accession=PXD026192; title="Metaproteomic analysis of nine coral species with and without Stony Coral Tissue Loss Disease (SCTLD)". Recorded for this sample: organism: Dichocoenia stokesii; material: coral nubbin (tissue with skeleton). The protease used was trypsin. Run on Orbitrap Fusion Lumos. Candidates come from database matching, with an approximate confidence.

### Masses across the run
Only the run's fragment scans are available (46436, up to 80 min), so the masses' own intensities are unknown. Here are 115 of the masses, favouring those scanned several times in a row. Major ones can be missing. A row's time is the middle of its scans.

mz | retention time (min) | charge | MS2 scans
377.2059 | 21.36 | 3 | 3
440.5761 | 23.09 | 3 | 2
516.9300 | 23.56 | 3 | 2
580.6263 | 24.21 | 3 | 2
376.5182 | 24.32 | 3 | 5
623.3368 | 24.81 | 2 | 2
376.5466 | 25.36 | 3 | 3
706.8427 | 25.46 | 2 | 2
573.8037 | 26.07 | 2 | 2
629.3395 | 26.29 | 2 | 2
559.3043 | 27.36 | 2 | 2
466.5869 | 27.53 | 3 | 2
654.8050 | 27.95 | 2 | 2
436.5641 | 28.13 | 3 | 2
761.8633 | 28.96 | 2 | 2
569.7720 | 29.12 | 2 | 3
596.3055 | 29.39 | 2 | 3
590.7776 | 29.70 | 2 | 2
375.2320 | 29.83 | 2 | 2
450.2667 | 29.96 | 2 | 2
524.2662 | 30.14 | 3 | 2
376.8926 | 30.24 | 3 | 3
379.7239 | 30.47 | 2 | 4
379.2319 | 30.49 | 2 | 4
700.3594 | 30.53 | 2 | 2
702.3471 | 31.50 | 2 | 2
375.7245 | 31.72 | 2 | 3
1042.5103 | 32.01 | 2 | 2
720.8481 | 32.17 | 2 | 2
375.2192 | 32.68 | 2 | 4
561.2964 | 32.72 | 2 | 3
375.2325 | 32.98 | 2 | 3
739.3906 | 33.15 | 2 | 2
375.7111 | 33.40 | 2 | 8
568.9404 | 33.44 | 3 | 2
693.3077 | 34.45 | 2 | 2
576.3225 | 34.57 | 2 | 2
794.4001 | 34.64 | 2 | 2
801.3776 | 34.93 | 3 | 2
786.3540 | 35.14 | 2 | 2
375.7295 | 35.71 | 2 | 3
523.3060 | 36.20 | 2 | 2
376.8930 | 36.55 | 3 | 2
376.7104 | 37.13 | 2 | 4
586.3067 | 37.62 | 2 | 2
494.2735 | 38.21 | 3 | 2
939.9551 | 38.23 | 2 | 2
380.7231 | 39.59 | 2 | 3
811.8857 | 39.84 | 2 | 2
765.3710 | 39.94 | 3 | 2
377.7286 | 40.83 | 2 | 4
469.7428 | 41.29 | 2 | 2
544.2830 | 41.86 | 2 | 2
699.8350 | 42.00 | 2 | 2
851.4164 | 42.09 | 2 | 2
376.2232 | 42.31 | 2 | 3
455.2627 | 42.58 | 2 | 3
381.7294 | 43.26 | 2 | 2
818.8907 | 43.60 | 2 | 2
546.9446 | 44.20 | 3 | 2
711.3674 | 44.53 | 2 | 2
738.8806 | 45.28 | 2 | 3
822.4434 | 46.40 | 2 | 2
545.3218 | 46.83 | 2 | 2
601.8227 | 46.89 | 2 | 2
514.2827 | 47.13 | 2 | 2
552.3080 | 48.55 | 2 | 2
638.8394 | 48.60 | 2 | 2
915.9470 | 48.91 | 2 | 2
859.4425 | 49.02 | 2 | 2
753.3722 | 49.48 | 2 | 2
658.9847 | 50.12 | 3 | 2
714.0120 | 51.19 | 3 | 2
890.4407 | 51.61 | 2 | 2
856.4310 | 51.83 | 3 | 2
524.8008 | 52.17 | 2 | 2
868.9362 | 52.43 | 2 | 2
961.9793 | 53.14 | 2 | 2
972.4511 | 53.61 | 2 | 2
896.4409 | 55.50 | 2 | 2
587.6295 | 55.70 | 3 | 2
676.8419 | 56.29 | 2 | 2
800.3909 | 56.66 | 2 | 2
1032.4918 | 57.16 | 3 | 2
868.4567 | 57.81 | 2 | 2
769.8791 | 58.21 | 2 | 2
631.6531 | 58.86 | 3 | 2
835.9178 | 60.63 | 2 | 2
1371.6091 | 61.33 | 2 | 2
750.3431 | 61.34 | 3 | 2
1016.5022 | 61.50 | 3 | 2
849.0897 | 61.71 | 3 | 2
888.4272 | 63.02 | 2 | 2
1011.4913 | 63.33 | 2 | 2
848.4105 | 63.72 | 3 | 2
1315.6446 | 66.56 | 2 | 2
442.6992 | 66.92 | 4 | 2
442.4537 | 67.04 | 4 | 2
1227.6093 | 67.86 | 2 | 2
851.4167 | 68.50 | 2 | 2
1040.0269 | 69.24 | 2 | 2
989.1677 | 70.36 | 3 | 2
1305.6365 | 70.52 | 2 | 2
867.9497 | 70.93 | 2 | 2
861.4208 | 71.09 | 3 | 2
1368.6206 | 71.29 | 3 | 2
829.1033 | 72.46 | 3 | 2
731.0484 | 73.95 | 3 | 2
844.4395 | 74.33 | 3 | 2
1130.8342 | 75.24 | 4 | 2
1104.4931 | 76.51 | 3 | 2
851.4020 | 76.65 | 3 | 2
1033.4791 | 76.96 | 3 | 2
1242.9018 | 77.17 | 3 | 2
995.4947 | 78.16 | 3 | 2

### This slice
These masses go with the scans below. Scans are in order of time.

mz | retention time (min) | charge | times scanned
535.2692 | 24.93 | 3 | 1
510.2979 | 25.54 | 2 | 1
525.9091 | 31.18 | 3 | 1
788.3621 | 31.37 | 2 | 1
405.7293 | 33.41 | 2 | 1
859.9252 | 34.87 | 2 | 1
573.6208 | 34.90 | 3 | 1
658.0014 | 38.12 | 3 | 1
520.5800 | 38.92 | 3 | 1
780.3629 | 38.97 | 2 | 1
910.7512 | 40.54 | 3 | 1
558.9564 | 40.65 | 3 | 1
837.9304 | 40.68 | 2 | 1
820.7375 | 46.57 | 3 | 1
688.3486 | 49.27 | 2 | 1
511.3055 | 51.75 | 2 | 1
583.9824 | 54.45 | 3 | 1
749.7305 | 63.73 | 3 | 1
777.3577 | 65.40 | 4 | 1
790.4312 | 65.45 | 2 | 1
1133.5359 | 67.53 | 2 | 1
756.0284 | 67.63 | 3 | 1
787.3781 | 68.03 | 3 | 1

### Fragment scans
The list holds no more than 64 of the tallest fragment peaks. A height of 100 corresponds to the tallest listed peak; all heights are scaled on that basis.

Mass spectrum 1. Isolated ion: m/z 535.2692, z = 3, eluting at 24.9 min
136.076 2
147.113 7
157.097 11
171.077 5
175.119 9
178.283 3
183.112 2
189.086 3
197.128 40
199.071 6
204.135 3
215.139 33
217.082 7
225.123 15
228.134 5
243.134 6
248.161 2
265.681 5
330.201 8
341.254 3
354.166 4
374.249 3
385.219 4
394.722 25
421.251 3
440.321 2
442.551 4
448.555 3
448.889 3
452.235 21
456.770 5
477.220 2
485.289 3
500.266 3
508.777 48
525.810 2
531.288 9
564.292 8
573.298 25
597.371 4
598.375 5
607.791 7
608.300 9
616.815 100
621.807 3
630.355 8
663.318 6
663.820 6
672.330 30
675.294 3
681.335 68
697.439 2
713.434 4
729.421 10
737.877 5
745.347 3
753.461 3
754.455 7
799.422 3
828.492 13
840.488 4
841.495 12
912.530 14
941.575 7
Candidate sequences:
1) ELESELDEERK[Methyl]GR, probability 60%
2) ELESELDEER[Methyl]KGR, probability 20%
3) ELESELDEE[Methyl]RKGR, probability 5%
4) another sequence or form, probability 15%
Annotation for the first candidate: 175.119 [y1] | 189.086 [int. ES-CO] | 199.071 [int. ES-H2O] | 215.139 [a2] | 217.082 [int. ES] | 225.123 [b2-H2O] | 243.134 [b2] | 265.681 [y4^2+] | 330.201 [y5^2+] | 354.166 [b3-H2O] | 374.249 [y3] | 394.722 [y6^2+] | 452.235 [y7^2+] | 500.266 [y8-NH3^2+] | 508.777 [y8^2+] | 564.292 [y9-H2O^2+] | 573.298 [y9^2+] | 608.300 [y10-NH3^2+] | 616.815 [y10^2+] | 672.330 [y11-H2O^2+] | 681.335 [y11^2+] | 737.877 [y12^2+]

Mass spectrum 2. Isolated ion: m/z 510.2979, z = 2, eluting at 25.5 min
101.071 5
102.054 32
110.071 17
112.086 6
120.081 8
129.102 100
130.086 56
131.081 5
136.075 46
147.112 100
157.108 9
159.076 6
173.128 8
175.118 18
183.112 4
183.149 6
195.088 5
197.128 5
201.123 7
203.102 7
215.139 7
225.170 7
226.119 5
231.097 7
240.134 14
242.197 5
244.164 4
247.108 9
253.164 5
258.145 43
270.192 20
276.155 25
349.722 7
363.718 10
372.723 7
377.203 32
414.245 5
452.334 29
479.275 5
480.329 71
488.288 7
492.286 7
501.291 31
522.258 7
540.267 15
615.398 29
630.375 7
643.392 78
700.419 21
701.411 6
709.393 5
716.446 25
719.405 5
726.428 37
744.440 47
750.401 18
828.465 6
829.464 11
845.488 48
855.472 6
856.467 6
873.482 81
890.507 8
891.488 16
Candidate sequences:
1) RLPIYTEK, probability 99%
Annotation: 102.054 [immonium E] | 112.086 [immonium R-NH3] | 129.102 [y1-H2O] | 130.086 [y1-NH3] | 136.075 [immonium Y] | 147.112 [y1] | 203.102 [int. TE-CO] | 231.097 [int. TE] | 242.197 [a2] | 253.164 [b2-NH3] | 258.145 [y2-H2O] | 270.192 [b2] | 276.155 [y2] | 363.718 [b6-H2O^2+] | 372.723 [b6^2+] | 377.203 [y3] | 452.334 [a4] | 480.329 [b4] | 501.291 [precursor-H2O^2+] | 522.258 [y4-H2O] | 540.267 [y4] | 615.398 [a5] | 643.392 [b5] | 716.446 [a6] | 726.428 [b6-H2O] | 744.440 [b6] | 750.401 [y6] | 845.488 [a7] | 855.472 [b7-H2O] | 873.482 [b7]

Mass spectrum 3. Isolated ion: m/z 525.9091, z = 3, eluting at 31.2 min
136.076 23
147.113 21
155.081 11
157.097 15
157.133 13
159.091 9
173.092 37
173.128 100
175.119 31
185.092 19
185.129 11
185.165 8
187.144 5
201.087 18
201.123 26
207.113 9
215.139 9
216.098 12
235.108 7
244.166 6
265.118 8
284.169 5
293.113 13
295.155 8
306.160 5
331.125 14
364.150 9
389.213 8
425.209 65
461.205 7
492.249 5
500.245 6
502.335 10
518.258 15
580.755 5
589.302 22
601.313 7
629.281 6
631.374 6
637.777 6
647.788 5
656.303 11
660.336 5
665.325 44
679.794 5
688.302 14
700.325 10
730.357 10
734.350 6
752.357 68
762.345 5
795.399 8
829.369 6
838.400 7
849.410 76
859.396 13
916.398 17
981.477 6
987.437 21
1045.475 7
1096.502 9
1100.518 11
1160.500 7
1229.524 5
Candidate sequences:
1) SLTNDWEEHM[Oxidation]AVK, probability 99%
Annotation: 147.113 [y1] | 159.091 [immonium W] | 173.128 [a2] | 201.123 [b2] | 331.125 [int. TND] | 580.755 [y9^2+] | 601.313 [y5] | 637.777 [y10^2+] | 656.303 [y11-CH4SO^2+] | 679.794 [y11-NH3^2+] | 688.302 [y11^2+] | 730.357 [y6] | 795.399 [y7-CH4SO] | 859.396 [y7] | 981.477 [y8-CH4SO] | 1045.475 [y8] | 1096.502 [y9-CH4SO] | 1160.500 [y9]

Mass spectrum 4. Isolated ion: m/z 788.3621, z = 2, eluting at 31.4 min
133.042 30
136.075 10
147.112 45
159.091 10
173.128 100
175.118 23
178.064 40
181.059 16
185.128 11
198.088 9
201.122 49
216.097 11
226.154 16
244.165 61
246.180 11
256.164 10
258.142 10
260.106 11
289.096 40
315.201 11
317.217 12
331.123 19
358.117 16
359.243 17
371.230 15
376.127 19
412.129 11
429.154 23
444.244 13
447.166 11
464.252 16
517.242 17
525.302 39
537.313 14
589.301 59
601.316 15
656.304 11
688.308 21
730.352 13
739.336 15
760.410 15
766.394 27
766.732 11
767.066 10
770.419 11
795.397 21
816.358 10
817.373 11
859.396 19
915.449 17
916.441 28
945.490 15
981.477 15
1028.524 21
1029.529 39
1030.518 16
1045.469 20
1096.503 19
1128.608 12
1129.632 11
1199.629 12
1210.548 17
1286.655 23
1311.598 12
Same neutral mass as scan 3, at another charge and at about the same time. Shared peaks include scan 3's b2, y1, y5, y6, y7 and y8.
Candidate sequences:
1) SLTNDWEEHM[Oxidation]AVK, probability 99%
Annotation: 147.112 [y1] | 159.091 [immonium W] | 173.128 [a2] | 201.122 [b2] | 246.180 [y2] | 317.217 [y3] | 331.123 [int. TND] | 464.252 [y4] | 537.313 [y5-CH4SO] | 601.316 [y5] | 730.352 [y6] | 795.397 [y7-CH4SO] | 859.396 [y7] | 981.477 [y8-CH4SO] | 1045.469 [y8] | 1096.503 [y9-CH4SO] | 1210.548 [y10-CH4SO] | 1311.598 [y11-CH4SO]

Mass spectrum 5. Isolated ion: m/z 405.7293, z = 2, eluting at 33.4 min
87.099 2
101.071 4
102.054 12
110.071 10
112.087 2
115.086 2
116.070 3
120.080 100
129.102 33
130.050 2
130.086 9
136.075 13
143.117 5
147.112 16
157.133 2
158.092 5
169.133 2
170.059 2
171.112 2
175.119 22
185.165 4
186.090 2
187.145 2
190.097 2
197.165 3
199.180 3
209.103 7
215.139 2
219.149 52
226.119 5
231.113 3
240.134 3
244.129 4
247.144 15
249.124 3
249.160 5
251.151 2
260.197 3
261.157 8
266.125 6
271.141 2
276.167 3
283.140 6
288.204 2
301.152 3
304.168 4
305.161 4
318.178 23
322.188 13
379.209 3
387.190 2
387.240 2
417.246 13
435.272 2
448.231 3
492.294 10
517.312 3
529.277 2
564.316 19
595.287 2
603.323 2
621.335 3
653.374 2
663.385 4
Candidate sequences:
1) FVFVGNK, probability 95%
Annotation: 120.080 [immonium F] | 129.102 [y1-H2O] | 130.086 [y1-NH3] | 147.112 [y1] | 219.149 [a2] | 244.129 [y2-NH3] | 247.144 [b2] | 261.157 [y2] | 271.141 [int. VGN] | 301.152 [y3-NH3] | 304.168 [int. FVG] | 318.178 [y3] | 417.246 [y4] | 564.316 [y5] | 663.385 [y6]

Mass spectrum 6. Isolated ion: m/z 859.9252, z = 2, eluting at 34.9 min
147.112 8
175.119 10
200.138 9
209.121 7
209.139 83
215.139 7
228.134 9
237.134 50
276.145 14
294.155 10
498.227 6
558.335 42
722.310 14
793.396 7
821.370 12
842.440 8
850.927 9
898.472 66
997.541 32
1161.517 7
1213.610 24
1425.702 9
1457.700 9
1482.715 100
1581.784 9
Candidate sequences:
1) HVGPDTDVPAGDIGVGGR, probability 90%
Annotation: 175.119 [y1] | 209.139 [a2] | 237.134 [b2] | 276.145 [b3-H2O] | 294.155 [b3] | 558.335 [y6] | 722.310 [b7] | 821.370 [b8] | 850.927 [precursor-H2O^2+] | 898.472 [y10] | 997.541 [y11] | 1161.517 [b12] | 1213.610 [y13] | 1425.702 [y15] | 1482.715 [y16] | 1581.784 [y17]

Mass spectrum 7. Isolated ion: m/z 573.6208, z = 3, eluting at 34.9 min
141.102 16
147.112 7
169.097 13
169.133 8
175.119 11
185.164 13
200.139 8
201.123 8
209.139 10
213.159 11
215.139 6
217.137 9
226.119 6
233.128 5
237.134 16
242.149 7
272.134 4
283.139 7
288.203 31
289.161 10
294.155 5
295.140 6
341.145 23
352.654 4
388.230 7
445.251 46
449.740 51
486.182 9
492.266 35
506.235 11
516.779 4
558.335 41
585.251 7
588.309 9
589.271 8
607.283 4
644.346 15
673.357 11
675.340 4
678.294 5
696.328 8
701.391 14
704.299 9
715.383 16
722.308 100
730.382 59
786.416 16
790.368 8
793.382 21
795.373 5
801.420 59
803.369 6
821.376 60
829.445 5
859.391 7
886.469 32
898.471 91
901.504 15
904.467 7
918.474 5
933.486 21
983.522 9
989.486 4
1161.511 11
Same neutral mass as scan 6, at another charge and at about the same time. Recurring here: that scan's b2, b3, b7, b8, b12, y1, y6 and y10.
Candidate sequences:
1) HVGPDTDVPAGDIGVGGR, probability 99%
Annotation: 141.102 [int. PA-CO] | 169.097 [int. PA] | 175.119 [y1] | 209.139 [a2] | 226.119 [int. PAG] | 237.134 [b2] | 272.134 [y3-NH3] | 289.161 [y3] | 294.155 [b3] | 295.140 [b6-H2O^2+] | 341.145 [int. PAGD] | 352.654 [b7-H2O^2+] | 388.230 [y4] | 445.251 [y5] | 449.740 [y10^2+] | 506.235 [b5] | 558.335 [y6] | 589.271 [b6-H2O] | 607.283 [b6] | 673.357 [y7] | 704.299 [b7-H2O] | 722.308 [b7] | 730.382 [y8] | 793.382 [a8] | 801.420 [y9] | 803.369 [b8-H2O] | 821.376 [b8] | 898.471 [y10] | 1161.511 [b12]

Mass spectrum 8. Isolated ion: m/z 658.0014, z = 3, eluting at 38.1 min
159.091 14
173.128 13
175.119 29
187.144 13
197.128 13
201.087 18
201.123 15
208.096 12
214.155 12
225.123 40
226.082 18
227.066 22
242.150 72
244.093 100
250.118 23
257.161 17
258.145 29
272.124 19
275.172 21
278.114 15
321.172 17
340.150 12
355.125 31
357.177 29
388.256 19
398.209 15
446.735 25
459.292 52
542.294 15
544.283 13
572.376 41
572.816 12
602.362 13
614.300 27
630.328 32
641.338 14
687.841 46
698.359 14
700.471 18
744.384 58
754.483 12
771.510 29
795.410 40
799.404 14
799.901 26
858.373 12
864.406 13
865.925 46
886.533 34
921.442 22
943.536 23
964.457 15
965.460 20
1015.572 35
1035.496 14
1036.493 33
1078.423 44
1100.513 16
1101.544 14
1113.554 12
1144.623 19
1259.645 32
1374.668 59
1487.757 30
Candidate sequences:
1) LQDQLDDEEDAK[Methyl]VALQK, probability 45%
2) another sequence or form, probability 55%
Annotation: 214.155 [a2] | 225.123 [b2-NH3] | 242.150 [b2] | 244.093 [int. QD] | 257.161 [y2-H2O] | 258.145 [y2-NH3] | 275.172 [y2] | 340.150 [b3-NH3] | 357.177 [b3] | 388.256 [y3] | 459.292 [y4] | 572.816 [y10^2+] | 630.328 [y11^2+] | 687.841 [y12^2+] | 700.471 [y6] | 744.384 [y13^2+] | 754.483 [y7-NH3] | 771.510 [y7] | 799.404 [y14-H2O^2+] | 799.901 [y14-NH3^2+] | 865.925 [y15^2+] | 886.533 [y8] | 921.442 [y16-NH3^2+] | 1015.572 [y9] | 1144.623 [y10] | 1259.645 [y11] | 1374.668 [y12] | 1487.757 [y13]

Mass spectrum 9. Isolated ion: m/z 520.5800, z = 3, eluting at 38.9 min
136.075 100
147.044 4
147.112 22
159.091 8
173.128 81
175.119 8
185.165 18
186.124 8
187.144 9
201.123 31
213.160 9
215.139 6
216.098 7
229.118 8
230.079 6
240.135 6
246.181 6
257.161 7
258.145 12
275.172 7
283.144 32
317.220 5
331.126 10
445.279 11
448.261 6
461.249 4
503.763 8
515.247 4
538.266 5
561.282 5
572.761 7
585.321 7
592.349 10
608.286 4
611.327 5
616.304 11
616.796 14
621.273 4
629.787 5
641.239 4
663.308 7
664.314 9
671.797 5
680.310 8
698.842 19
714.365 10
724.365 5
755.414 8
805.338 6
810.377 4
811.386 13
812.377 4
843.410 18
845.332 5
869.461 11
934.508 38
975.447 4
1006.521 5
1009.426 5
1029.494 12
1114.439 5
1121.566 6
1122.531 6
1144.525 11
Relative to scan 3, this peptide measures about 15.99 Da lighter. The peaks in common include that scan's b2 and y1. Moved by the same mass: scan 3's y5 to 585.321, y6 to 714.365, y7 to 843.410, y8 to 1029.494, y9 to 1144.525.
Candidate sequences:
1) SLTNDWEEHMAVK, probability 90%
Annotation: 147.112 [y1] | 159.091 [immonium W] | 173.128 [a2] | 201.123 [b2] | 246.181 [y2] | 317.220 [y3] | 331.126 [int. TND] | 448.261 [y4] | 515.247 [y8^2+] | 572.761 [y9^2+] | 585.321 [y5] | 621.273 [y10-NH3^2+] | 629.787 [y10^2+] | 671.797 [y11-NH3^2+] | 680.310 [y11^2+] | 714.365 [y6] | 843.410 [y7] | 1029.494 [y8] | 1144.525 [y9]

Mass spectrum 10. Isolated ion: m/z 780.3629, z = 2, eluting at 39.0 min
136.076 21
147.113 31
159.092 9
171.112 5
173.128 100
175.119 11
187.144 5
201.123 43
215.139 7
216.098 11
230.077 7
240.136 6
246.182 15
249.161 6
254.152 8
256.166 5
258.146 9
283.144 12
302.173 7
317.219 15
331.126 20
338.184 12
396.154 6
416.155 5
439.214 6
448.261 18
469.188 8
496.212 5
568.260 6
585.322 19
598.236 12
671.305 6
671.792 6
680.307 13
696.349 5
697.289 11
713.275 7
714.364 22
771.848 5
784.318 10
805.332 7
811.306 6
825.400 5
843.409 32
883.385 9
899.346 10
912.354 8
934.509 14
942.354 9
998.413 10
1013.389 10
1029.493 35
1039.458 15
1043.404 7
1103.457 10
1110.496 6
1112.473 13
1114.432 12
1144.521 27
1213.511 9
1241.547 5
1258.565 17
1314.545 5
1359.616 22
The same neutral mass as scan 9, at another charge and at about the same time. Shared peaks include that scan's y3, y4, y5, y6, y7, y8, y9 and y11^2+.
Candidate sequences:
1) SLTNDWEEHMAVK, probability 99%
Annotation: 147.113 [y1] | 159.092 [immonium W] | 171.112 [int. AV] | 173.128 [a2] | 187.144 [int. LT-CO] | 201.123 [b2] | 215.139 [int. LT] | 216.098 [int. TN] | 230.077 [int. ND] | 246.182 [y2] | 302.173 [b3] | 317.219 [y3] | 331.126 [int. TND] | 396.154 [int. EEH] | 416.155 [int. NDW] | 439.214 [int. HMAV] | 448.261 [y4] | 469.188 [int. EHMA] | 585.322 [y5] | 671.305 [y11-H2O^2+] | 671.792 [y11-NH3^2+] | 680.307 [y11^2+] | 696.349 [y6-H2O] | 714.364 [y6] | 771.848 [precursor-NH3^2+] | 825.400 [y7-H2O] | 843.409 [y7] | 1029.493 [y8] | 1112.473 [b9] | 1144.521 [y9] | 1241.547 [y10-NH3] | 1258.565 [y10] | 1314.545 [b11] | 1359.616 [y11]

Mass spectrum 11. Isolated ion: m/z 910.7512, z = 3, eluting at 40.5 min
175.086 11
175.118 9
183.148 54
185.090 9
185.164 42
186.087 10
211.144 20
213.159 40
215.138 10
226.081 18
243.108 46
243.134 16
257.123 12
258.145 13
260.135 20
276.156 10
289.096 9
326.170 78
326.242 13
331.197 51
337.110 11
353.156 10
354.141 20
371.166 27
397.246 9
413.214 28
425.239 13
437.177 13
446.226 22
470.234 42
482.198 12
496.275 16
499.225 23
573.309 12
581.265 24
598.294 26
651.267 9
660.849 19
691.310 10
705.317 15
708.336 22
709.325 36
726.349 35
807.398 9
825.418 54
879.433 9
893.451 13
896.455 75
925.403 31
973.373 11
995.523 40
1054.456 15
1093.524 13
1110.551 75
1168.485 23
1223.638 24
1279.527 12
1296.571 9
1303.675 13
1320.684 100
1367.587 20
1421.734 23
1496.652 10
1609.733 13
Candidate sequences:
1) GANQQC[Carbamidomethyl]TTEDGFTPIDVAVQQGHEK, probability 99%
Annotation: 183.148 [int. PI-CO] | 186.087 [int. AN] | 211.144 [int. PI] | 226.081 [b3-NH3] | 243.108 [b3] | 257.123 [int. QQ] | 258.145 [y2-H2O] | 276.156 [y2] | 289.096 [int. QC[Carbamidomethyl]] | 326.170 [int. PID] | 353.156 [b4-H2O] | 354.141 [b4-NH3] | 371.166 [b4] | 413.214 [y3] | 425.239 [int. PIDV] | 470.234 [y4] | 482.198 [b5-NH3] | 496.275 [int. PIDVA] | 499.225 [b5] | 581.265 [y5-NH3] | 598.294 [y5] | 660.849 [y12^2+] | 708.336 [y6-H2O] | 709.325 [y6-NH3] | 726.349 [y6] | 825.418 [y7] | 879.433 [y8-NH3] | 896.455 [y8] | 973.373 [b9-NH3] | 995.523 [y9] | 1093.524 [y10-NH3] | 1110.551 [y10] | 1223.638 [y11] | 1320.684 [y12] | 1421.734 [y13]

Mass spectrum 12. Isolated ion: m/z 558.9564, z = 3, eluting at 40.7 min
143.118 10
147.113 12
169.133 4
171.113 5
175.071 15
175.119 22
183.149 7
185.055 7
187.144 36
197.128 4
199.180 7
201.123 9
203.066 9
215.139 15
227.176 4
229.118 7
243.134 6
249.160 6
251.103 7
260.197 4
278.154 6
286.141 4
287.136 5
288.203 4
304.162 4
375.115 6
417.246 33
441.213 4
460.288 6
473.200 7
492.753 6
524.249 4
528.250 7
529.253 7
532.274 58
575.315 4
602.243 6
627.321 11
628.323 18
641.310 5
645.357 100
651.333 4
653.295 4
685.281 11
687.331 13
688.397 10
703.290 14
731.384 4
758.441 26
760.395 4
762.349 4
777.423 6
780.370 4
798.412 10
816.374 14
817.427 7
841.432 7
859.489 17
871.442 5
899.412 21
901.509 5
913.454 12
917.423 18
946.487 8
Candidate sequences:
1) TLKDNEDTILDLER, probability 98%
Annotation: 175.119 [y1] | 187.144 [a2] | 197.128 [b2-H2O] | 199.180 [int. IL-CO] | 201.123 [int. LD-CO] | 215.139 [b2] | 227.176 [int. IL] | 229.118 [int. LD] | 243.134 [int. LE] | 287.136 [y2-NH3] | 304.162 [y2] | 417.246 [y3] | 532.274 [y4] | 645.357 [y5] | 758.441 [y6] | 816.374 [b7] | 859.489 [y7] | 899.412 [b8-H2O] | 917.423 [b8]

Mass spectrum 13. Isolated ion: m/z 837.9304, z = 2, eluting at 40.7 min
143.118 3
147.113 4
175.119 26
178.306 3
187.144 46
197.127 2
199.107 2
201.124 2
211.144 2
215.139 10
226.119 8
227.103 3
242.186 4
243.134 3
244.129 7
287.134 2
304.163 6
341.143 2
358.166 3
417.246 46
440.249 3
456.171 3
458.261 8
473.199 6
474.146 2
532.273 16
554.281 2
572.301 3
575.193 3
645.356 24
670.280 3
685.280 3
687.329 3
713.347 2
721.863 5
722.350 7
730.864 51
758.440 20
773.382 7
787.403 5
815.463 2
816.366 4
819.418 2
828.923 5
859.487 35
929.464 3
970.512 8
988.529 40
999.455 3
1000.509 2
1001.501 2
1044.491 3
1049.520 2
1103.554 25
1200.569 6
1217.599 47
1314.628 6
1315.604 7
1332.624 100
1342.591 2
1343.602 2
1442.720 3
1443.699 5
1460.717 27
Candidate sequences:
1) TLKDNDETILDLER, probability 65%
2) TLKDNEDTILDLER, probability 10%
3) another sequence or form, probability 25%
Annotation for the first candidate: 175.119 [y1] | 187.144 [a2] | 197.127 [b2-H2O] | 215.139 [b2] | 242.186 [int. LK] | 243.134 [int. LE] | 244.129 [int. KD] | 287.134 [y2-NH3] | 304.163 [y2] | 417.246 [y3] | 440.249 [b4-H2O] | 458.261 [b4] | 473.199 [int. KDND] | 474.146 [int. DNDE] | 532.273 [y4] | 572.301 [b5] | 645.356 [y5] | 687.329 [b6] | 721.863 [y12-H2O^2+] | 722.350 [y12-NH3^2+] | 730.864 [y12^2+] | 758.440 [y6] | 787.403 [y13^2+] | 816.366 [b7] | 828.923 [precursor-H2O^2+] | 859.487 [y7] | 970.512 [y8-H2O] | 988.529 [y8] | 1103.554 [y9] | 1200.569 [y10-NH3] | 1217.599 [y10] | 1314.628 [y11-H2O] | 1315.604 [y11-NH3] | 1332.624 [y11] | 1442.720 [y12-H2O] | 1443.699 [y12-NH3] | 1460.717 [y12]

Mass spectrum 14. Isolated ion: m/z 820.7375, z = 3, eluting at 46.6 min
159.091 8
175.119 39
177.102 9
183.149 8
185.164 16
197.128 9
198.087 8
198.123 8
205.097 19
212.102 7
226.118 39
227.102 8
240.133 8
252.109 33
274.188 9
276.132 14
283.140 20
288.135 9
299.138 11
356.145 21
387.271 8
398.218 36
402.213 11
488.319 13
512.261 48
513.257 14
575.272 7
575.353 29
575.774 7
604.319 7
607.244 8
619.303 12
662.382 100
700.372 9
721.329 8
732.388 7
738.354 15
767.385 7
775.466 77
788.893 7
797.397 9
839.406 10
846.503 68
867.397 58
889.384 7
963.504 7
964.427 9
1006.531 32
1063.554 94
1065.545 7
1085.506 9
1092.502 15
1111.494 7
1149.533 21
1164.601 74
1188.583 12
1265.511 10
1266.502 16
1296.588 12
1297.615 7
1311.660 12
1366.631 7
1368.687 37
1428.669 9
Candidate sequences: not identified

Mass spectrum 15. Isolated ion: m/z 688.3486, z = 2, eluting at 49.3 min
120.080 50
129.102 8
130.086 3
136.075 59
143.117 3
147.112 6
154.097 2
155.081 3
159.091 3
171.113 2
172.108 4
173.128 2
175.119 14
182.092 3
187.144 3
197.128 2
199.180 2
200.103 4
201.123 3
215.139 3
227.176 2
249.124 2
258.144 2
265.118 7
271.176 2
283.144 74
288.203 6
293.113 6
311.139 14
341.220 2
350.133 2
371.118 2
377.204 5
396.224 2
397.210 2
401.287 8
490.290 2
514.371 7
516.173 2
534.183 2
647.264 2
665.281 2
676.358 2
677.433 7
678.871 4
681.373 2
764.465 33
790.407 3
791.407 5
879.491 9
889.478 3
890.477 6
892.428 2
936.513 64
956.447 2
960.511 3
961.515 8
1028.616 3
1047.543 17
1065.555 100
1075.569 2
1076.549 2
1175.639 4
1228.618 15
Candidate sequences:
1) FYEGDSYIILR, probability 99%
Annotation: 120.080 [immonium F] | 136.075 [immonium Y] | 175.119 [y1] | 199.180 [int. II-CO] | 227.176 [int. II] | 265.118 [int. YE-CO] | 271.176 [y2-NH3] | 283.144 [a2] | 288.203 [y2] | 293.113 [int. YE] | 311.139 [b2] | 350.133 [int. YEG] | 401.287 [y3] | 514.371 [y4] | 677.433 [y5] | 764.465 [y6] | 879.491 [y7] | 936.513 [y8] | 1047.543 [y9-H2O] | 1065.555 [y9] | 1228.618 [y10]

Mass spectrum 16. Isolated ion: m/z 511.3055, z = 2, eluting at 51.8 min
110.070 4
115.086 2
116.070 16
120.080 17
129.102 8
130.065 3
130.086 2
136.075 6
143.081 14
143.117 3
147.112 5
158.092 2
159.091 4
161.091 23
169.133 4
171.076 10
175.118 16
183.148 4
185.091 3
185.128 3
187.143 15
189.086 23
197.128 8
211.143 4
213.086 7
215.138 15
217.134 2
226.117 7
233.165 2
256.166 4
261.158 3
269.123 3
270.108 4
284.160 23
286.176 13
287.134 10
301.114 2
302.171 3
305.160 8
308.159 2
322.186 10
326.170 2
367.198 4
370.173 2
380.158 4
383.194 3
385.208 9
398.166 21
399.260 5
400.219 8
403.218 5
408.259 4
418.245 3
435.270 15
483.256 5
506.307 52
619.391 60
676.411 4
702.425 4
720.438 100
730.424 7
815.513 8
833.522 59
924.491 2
Candidate sequences:
1) STLTLALFR, probability 99%
Annotation: 120.080 [immonium F] | 158.092 [y1-NH3] | 161.091 [a2] | 171.076 [b2-H2O] | 175.118 [y1] | 185.128 [int. LA] | 187.143 [int. TL-CO] | 189.086 [b2] | 197.128 [int. TL-H2O] | 215.138 [int. TL] | 233.165 [int. LF-CO] | 261.158 [int. LF] | 284.160 [b3-H2O] | 286.176 [int. TLA] | 302.171 [b3] | 305.160 [y2-NH3] | 322.186 [y2] | 385.208 [b4-H2O] | 399.260 [int. LTLA] | 403.218 [b4] | 408.259 [y7-H2O^2+] | 418.245 [y3-NH3] | 435.270 [y3] | 506.307 [y4] | 619.391 [y5] | 702.425 [y6-H2O] | 720.438 [y6] | 815.513 [y7-H2O] | 833.522 [y7]

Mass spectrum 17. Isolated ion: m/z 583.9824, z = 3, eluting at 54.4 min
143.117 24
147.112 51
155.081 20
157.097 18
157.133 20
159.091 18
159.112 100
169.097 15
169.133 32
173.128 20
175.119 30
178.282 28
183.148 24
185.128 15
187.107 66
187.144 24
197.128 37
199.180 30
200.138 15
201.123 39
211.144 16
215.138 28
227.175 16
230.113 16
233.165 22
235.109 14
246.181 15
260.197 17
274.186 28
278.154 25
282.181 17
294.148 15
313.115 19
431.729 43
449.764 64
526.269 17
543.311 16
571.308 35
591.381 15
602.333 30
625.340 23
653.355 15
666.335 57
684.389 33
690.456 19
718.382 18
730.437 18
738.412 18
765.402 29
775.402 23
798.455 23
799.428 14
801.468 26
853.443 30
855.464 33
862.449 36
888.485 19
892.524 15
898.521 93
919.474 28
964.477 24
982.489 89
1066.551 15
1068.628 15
Candidate sequences:
1) IAKEEIFGPVMQIM[Oxidation]K, probability 60%
2) IAKEEIFGPVM[Oxidation]QIMK, probability 40%
Annotation for the first candidate: 147.112 [y1] | 157.133 [a2] | 185.128 [b2] | 294.148 [y2] | 431.729 [y7^2+] | 543.311 [a5] | 571.308 [b5] | 602.333 [y5-CH4SO] | 666.335 [y5] | 684.389 [b6] | 765.402 [y6] | 798.455 [y7-CH4SO] | 862.449 [y7] | 888.485 [b8] | 919.474 [y8] | 1066.551 [y9]

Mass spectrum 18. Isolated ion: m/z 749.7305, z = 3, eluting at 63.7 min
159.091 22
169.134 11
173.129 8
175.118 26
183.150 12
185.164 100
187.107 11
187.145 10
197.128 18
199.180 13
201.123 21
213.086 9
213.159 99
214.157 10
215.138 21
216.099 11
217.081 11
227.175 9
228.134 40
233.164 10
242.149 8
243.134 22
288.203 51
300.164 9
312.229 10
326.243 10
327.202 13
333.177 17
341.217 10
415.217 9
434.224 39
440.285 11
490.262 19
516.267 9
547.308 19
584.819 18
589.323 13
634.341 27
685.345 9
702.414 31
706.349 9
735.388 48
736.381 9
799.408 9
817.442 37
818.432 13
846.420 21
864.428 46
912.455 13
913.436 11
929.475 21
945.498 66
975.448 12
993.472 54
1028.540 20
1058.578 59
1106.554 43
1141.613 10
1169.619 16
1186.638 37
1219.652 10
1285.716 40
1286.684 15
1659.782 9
Candidate sequences: unknown

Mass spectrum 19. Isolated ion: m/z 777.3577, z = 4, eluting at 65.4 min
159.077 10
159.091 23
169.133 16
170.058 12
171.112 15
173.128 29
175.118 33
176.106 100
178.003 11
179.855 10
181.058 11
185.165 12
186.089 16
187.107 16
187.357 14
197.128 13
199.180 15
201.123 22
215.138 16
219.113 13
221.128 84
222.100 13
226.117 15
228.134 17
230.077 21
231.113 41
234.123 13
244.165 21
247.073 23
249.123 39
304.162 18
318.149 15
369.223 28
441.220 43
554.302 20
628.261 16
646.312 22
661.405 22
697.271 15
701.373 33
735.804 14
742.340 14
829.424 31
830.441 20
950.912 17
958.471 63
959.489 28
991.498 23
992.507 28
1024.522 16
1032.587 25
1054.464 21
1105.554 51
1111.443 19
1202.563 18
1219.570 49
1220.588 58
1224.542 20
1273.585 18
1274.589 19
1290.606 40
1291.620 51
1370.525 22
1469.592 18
Candidate sequences:
1) FTVDC[Carbamidomethyl]THPVEDGIMDVANFEQFLHER, probability 90%
Annotation: 175.118 [y1] | 221.128 [a2] | 231.113 [b2-H2O] | 249.123 [b2] | 304.162 [y2] | 441.220 [y3] | 554.302 [y4] | 701.373 [y5] | 829.424 [y6] | 958.471 [y7] | 1105.554 [y8] | 1202.563 [y9-NH3] | 1219.570 [y9] | 1273.585 [y10-NH3] | 1274.589 [y10-NH3 isotope] | 1290.606 [y10] | 1291.620 [y10 isotope]

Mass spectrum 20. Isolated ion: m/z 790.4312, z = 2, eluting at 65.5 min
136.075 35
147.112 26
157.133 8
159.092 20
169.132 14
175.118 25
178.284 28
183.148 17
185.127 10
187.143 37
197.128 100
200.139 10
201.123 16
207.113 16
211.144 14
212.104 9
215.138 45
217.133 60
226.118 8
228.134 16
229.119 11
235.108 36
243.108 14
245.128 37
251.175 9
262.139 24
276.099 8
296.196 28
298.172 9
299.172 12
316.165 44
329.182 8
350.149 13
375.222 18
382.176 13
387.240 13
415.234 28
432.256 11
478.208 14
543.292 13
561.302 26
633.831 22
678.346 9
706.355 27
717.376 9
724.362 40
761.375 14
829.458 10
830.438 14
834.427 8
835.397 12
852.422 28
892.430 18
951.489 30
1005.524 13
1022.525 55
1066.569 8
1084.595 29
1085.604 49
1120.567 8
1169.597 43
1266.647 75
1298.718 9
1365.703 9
Candidate sequences:
1) LTVPFAVQYWIDK, probability 99%
Annotation: 136.075 [immonium Y] | 147.112 [y1] | 159.092 [immonium W] | 187.143 [a2] | 197.128 [b2-H2O] | 200.139 [int. VQ-CO] | 201.123 [int. TV] | 215.138 [b2] | 217.133 [int. PF-CO] | 228.134 [int. VQ] | 229.119 [int. ID] | 245.128 [int. PF] | 262.139 [y2] | 296.196 [b3-H2O] | 298.172 [int. TVP] | 299.172 [int. AVQ] | 316.165 [int. PFA] | 350.149 [int. YW] | 375.222 [y3] | 415.234 [int. VPFA] | 478.208 [int. QYW] | 543.292 [y4-H2O] | 561.302 [y4] | 633.831 [y10^2+] | 706.355 [y5-H2O] | 724.362 [y5] | 835.397 [y6-NH3] | 852.422 [y6] | 951.489 [y7] | 1022.525 [y8] | 1169.597 [y9] | 1266.647 [y10]

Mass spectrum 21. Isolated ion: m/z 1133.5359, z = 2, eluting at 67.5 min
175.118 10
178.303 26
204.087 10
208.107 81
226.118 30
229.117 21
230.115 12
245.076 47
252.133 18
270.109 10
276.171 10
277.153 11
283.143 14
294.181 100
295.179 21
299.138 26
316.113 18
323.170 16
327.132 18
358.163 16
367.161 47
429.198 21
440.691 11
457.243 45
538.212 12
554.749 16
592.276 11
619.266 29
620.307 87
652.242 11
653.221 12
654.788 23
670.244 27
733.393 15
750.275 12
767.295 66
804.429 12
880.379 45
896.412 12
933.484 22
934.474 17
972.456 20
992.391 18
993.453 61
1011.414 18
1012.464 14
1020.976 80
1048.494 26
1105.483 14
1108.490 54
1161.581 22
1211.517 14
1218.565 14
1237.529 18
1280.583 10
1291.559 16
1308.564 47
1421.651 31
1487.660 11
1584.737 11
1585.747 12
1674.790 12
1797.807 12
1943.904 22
Candidate sequences:
1) GPAPPGDGNNDIIDEAIYYFK, probability 99%
Annotation: 208.107 [b3-H2O] | 226.118 [b3] | 229.117 [int. DI] | 245.076 [int. DE] | 252.133 [int. PPG] | 270.109 [int. PGD] | 276.171 [y2-H2O] | 277.153 [y2-NH3] | 294.181 [y2] | 299.138 [int. YY-CO] | 316.113 [int. DEA] | 323.170 [b4] | 327.132 [int. YY] | 367.161 [int. PPGD] | 429.198 [int. IDEA] | 457.243 [y3] | 592.276 [b7] | 620.307 [y4] | 733.393 [y5] | 804.429 [y6] | 933.484 [y7] | 972.456 [y17^2+] | 992.391 [b11] | 1012.464 [y18-NH3^2+] | 1020.976 [y18^2+] | 1048.494 [y8] | 1105.483 [b12] | 1161.581 [y9] | 1218.565 [b13] | 1674.790 [y14] | 1943.904 [y17]

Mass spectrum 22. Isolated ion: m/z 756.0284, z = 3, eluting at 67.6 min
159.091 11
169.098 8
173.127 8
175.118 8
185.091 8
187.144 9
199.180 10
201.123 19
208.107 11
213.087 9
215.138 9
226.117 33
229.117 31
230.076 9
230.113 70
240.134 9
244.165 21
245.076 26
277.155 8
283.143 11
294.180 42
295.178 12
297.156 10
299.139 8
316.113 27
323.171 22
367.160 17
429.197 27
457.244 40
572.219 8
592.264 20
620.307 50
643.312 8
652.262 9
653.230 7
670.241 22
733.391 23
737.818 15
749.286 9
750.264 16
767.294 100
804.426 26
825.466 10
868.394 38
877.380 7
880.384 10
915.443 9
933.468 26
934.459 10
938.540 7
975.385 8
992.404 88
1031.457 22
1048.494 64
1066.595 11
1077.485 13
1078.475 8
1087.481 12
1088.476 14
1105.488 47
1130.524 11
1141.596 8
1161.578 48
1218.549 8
Same neutral mass as scan 21, at another charge and at about the same time. The peaks in common include scan 21's y2, y3, y4, y5, y6, y7, y8 and y9.
Candidate sequences:
1) GPAPPGDGNNDIIDEAIYYFK, probability 99%
Annotation: 169.098 [int. PA] | 201.123 [int. DI-CO] | 208.107 [b3-H2O] | 226.117 [b3] | 229.117 [int. DI] | 230.076 [int. ND] | 245.076 [int. DE] | 277.155 [y2-NH3] | 294.180 [y2] | 295.178 [a4] | 316.113 [int. DEA] | 323.171 [b4] | 367.160 [int. PPGD] | 429.197 [int. IDEA] | 457.244 [y3] | 620.307 [y4] | 733.391 [y5] | 804.426 [y6] | 877.380 [b10] | 933.468 [y7] | 975.385 [b11-NH3] | 992.404 [b11] | 1048.494 [y8] | 1087.481 [b12-H2O] | 1088.476 [b12-H2O isotope] | 1105.488 [b12] | 1161.578 [y9]

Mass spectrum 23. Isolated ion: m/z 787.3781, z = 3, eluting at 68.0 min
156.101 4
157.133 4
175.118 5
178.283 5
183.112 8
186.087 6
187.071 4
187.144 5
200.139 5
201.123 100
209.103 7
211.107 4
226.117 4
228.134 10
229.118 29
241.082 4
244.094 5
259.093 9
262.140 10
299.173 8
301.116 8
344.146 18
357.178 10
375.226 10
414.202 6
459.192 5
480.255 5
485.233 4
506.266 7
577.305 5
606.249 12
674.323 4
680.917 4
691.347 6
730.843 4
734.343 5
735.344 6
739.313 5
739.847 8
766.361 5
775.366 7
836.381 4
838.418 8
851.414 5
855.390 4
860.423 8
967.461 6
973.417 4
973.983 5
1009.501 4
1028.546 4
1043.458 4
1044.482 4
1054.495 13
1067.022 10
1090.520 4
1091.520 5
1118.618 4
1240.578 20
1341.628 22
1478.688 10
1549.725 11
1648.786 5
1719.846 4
Candidate sequences:
1) EGGGNPKAVHAHPDIEEAAQGM[Oxidation]K selected as M+1, probability 35%
2) EGGGNPKAVHAH[Oxidation]PDIEEAAQGMK selected as M+1, probability 10%
3) another sequence or form, probability 55%
Annotation for the first candidate: 187.071 [b2] | 244.094 [b3] | 301.116 [b4] | 766.361 [y14-H2O^2+] | 775.366 [y14^2+] | 851.414 [y16-H2O^2+] | 860.423 [y16^2+] | 1341.628 [y12] | 1549.725 [y14] | 1648.786 [y15] | 1719.846 [y16]

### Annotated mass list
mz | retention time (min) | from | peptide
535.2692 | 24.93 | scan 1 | ELESELDEERK[Methyl]GR (site uncertain)
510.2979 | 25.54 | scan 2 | RLPIYTEK
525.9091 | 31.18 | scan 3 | SLTNDWEEHM[Oxidation]AVK
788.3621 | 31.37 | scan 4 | SLTNDWEEHM[Oxidation]AVK
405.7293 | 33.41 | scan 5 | FVFVGNK
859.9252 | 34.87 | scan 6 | HVGPDTDVPAGDIGVGGR
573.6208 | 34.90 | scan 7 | HVGPDTDVPAGDIGVGGR
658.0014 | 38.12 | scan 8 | LQDQLDDEEDAK[Methyl]VALQK (only a guess)
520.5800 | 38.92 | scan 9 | SLTNDWEEHMAVK
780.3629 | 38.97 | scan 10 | SLTNDWEEHMAVK
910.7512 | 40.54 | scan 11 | GANQQC[Carbamidomethyl]TTEDGFTPIDVAVQQGHEK
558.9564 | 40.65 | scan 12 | TLKDNEDTILDLER
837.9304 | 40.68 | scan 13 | TLKDNDETILDLER (uncertain)
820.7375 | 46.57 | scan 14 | no label
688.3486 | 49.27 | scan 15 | FYEGDSYIILR
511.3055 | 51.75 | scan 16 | STLTLALFR
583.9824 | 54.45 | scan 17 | IAKEEIFGPVMQIM[Oxidation]K (site uncertain)
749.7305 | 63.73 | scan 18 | no label
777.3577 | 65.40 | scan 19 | FTVDC[Carbamidomethyl]THPVEDGIMDVANFEQFLHER
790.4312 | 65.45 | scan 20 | LTVPFAVQYWIDK
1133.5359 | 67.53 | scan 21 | GPAPPGDGNNDIIDEAIYYFK
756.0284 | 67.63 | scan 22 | GPAPPGDGNNDIIDEAIYYFK
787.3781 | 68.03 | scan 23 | EGGGNPKAVHAHPDIEEAAQGM[Oxidation]K selected as M+1 (only a guess)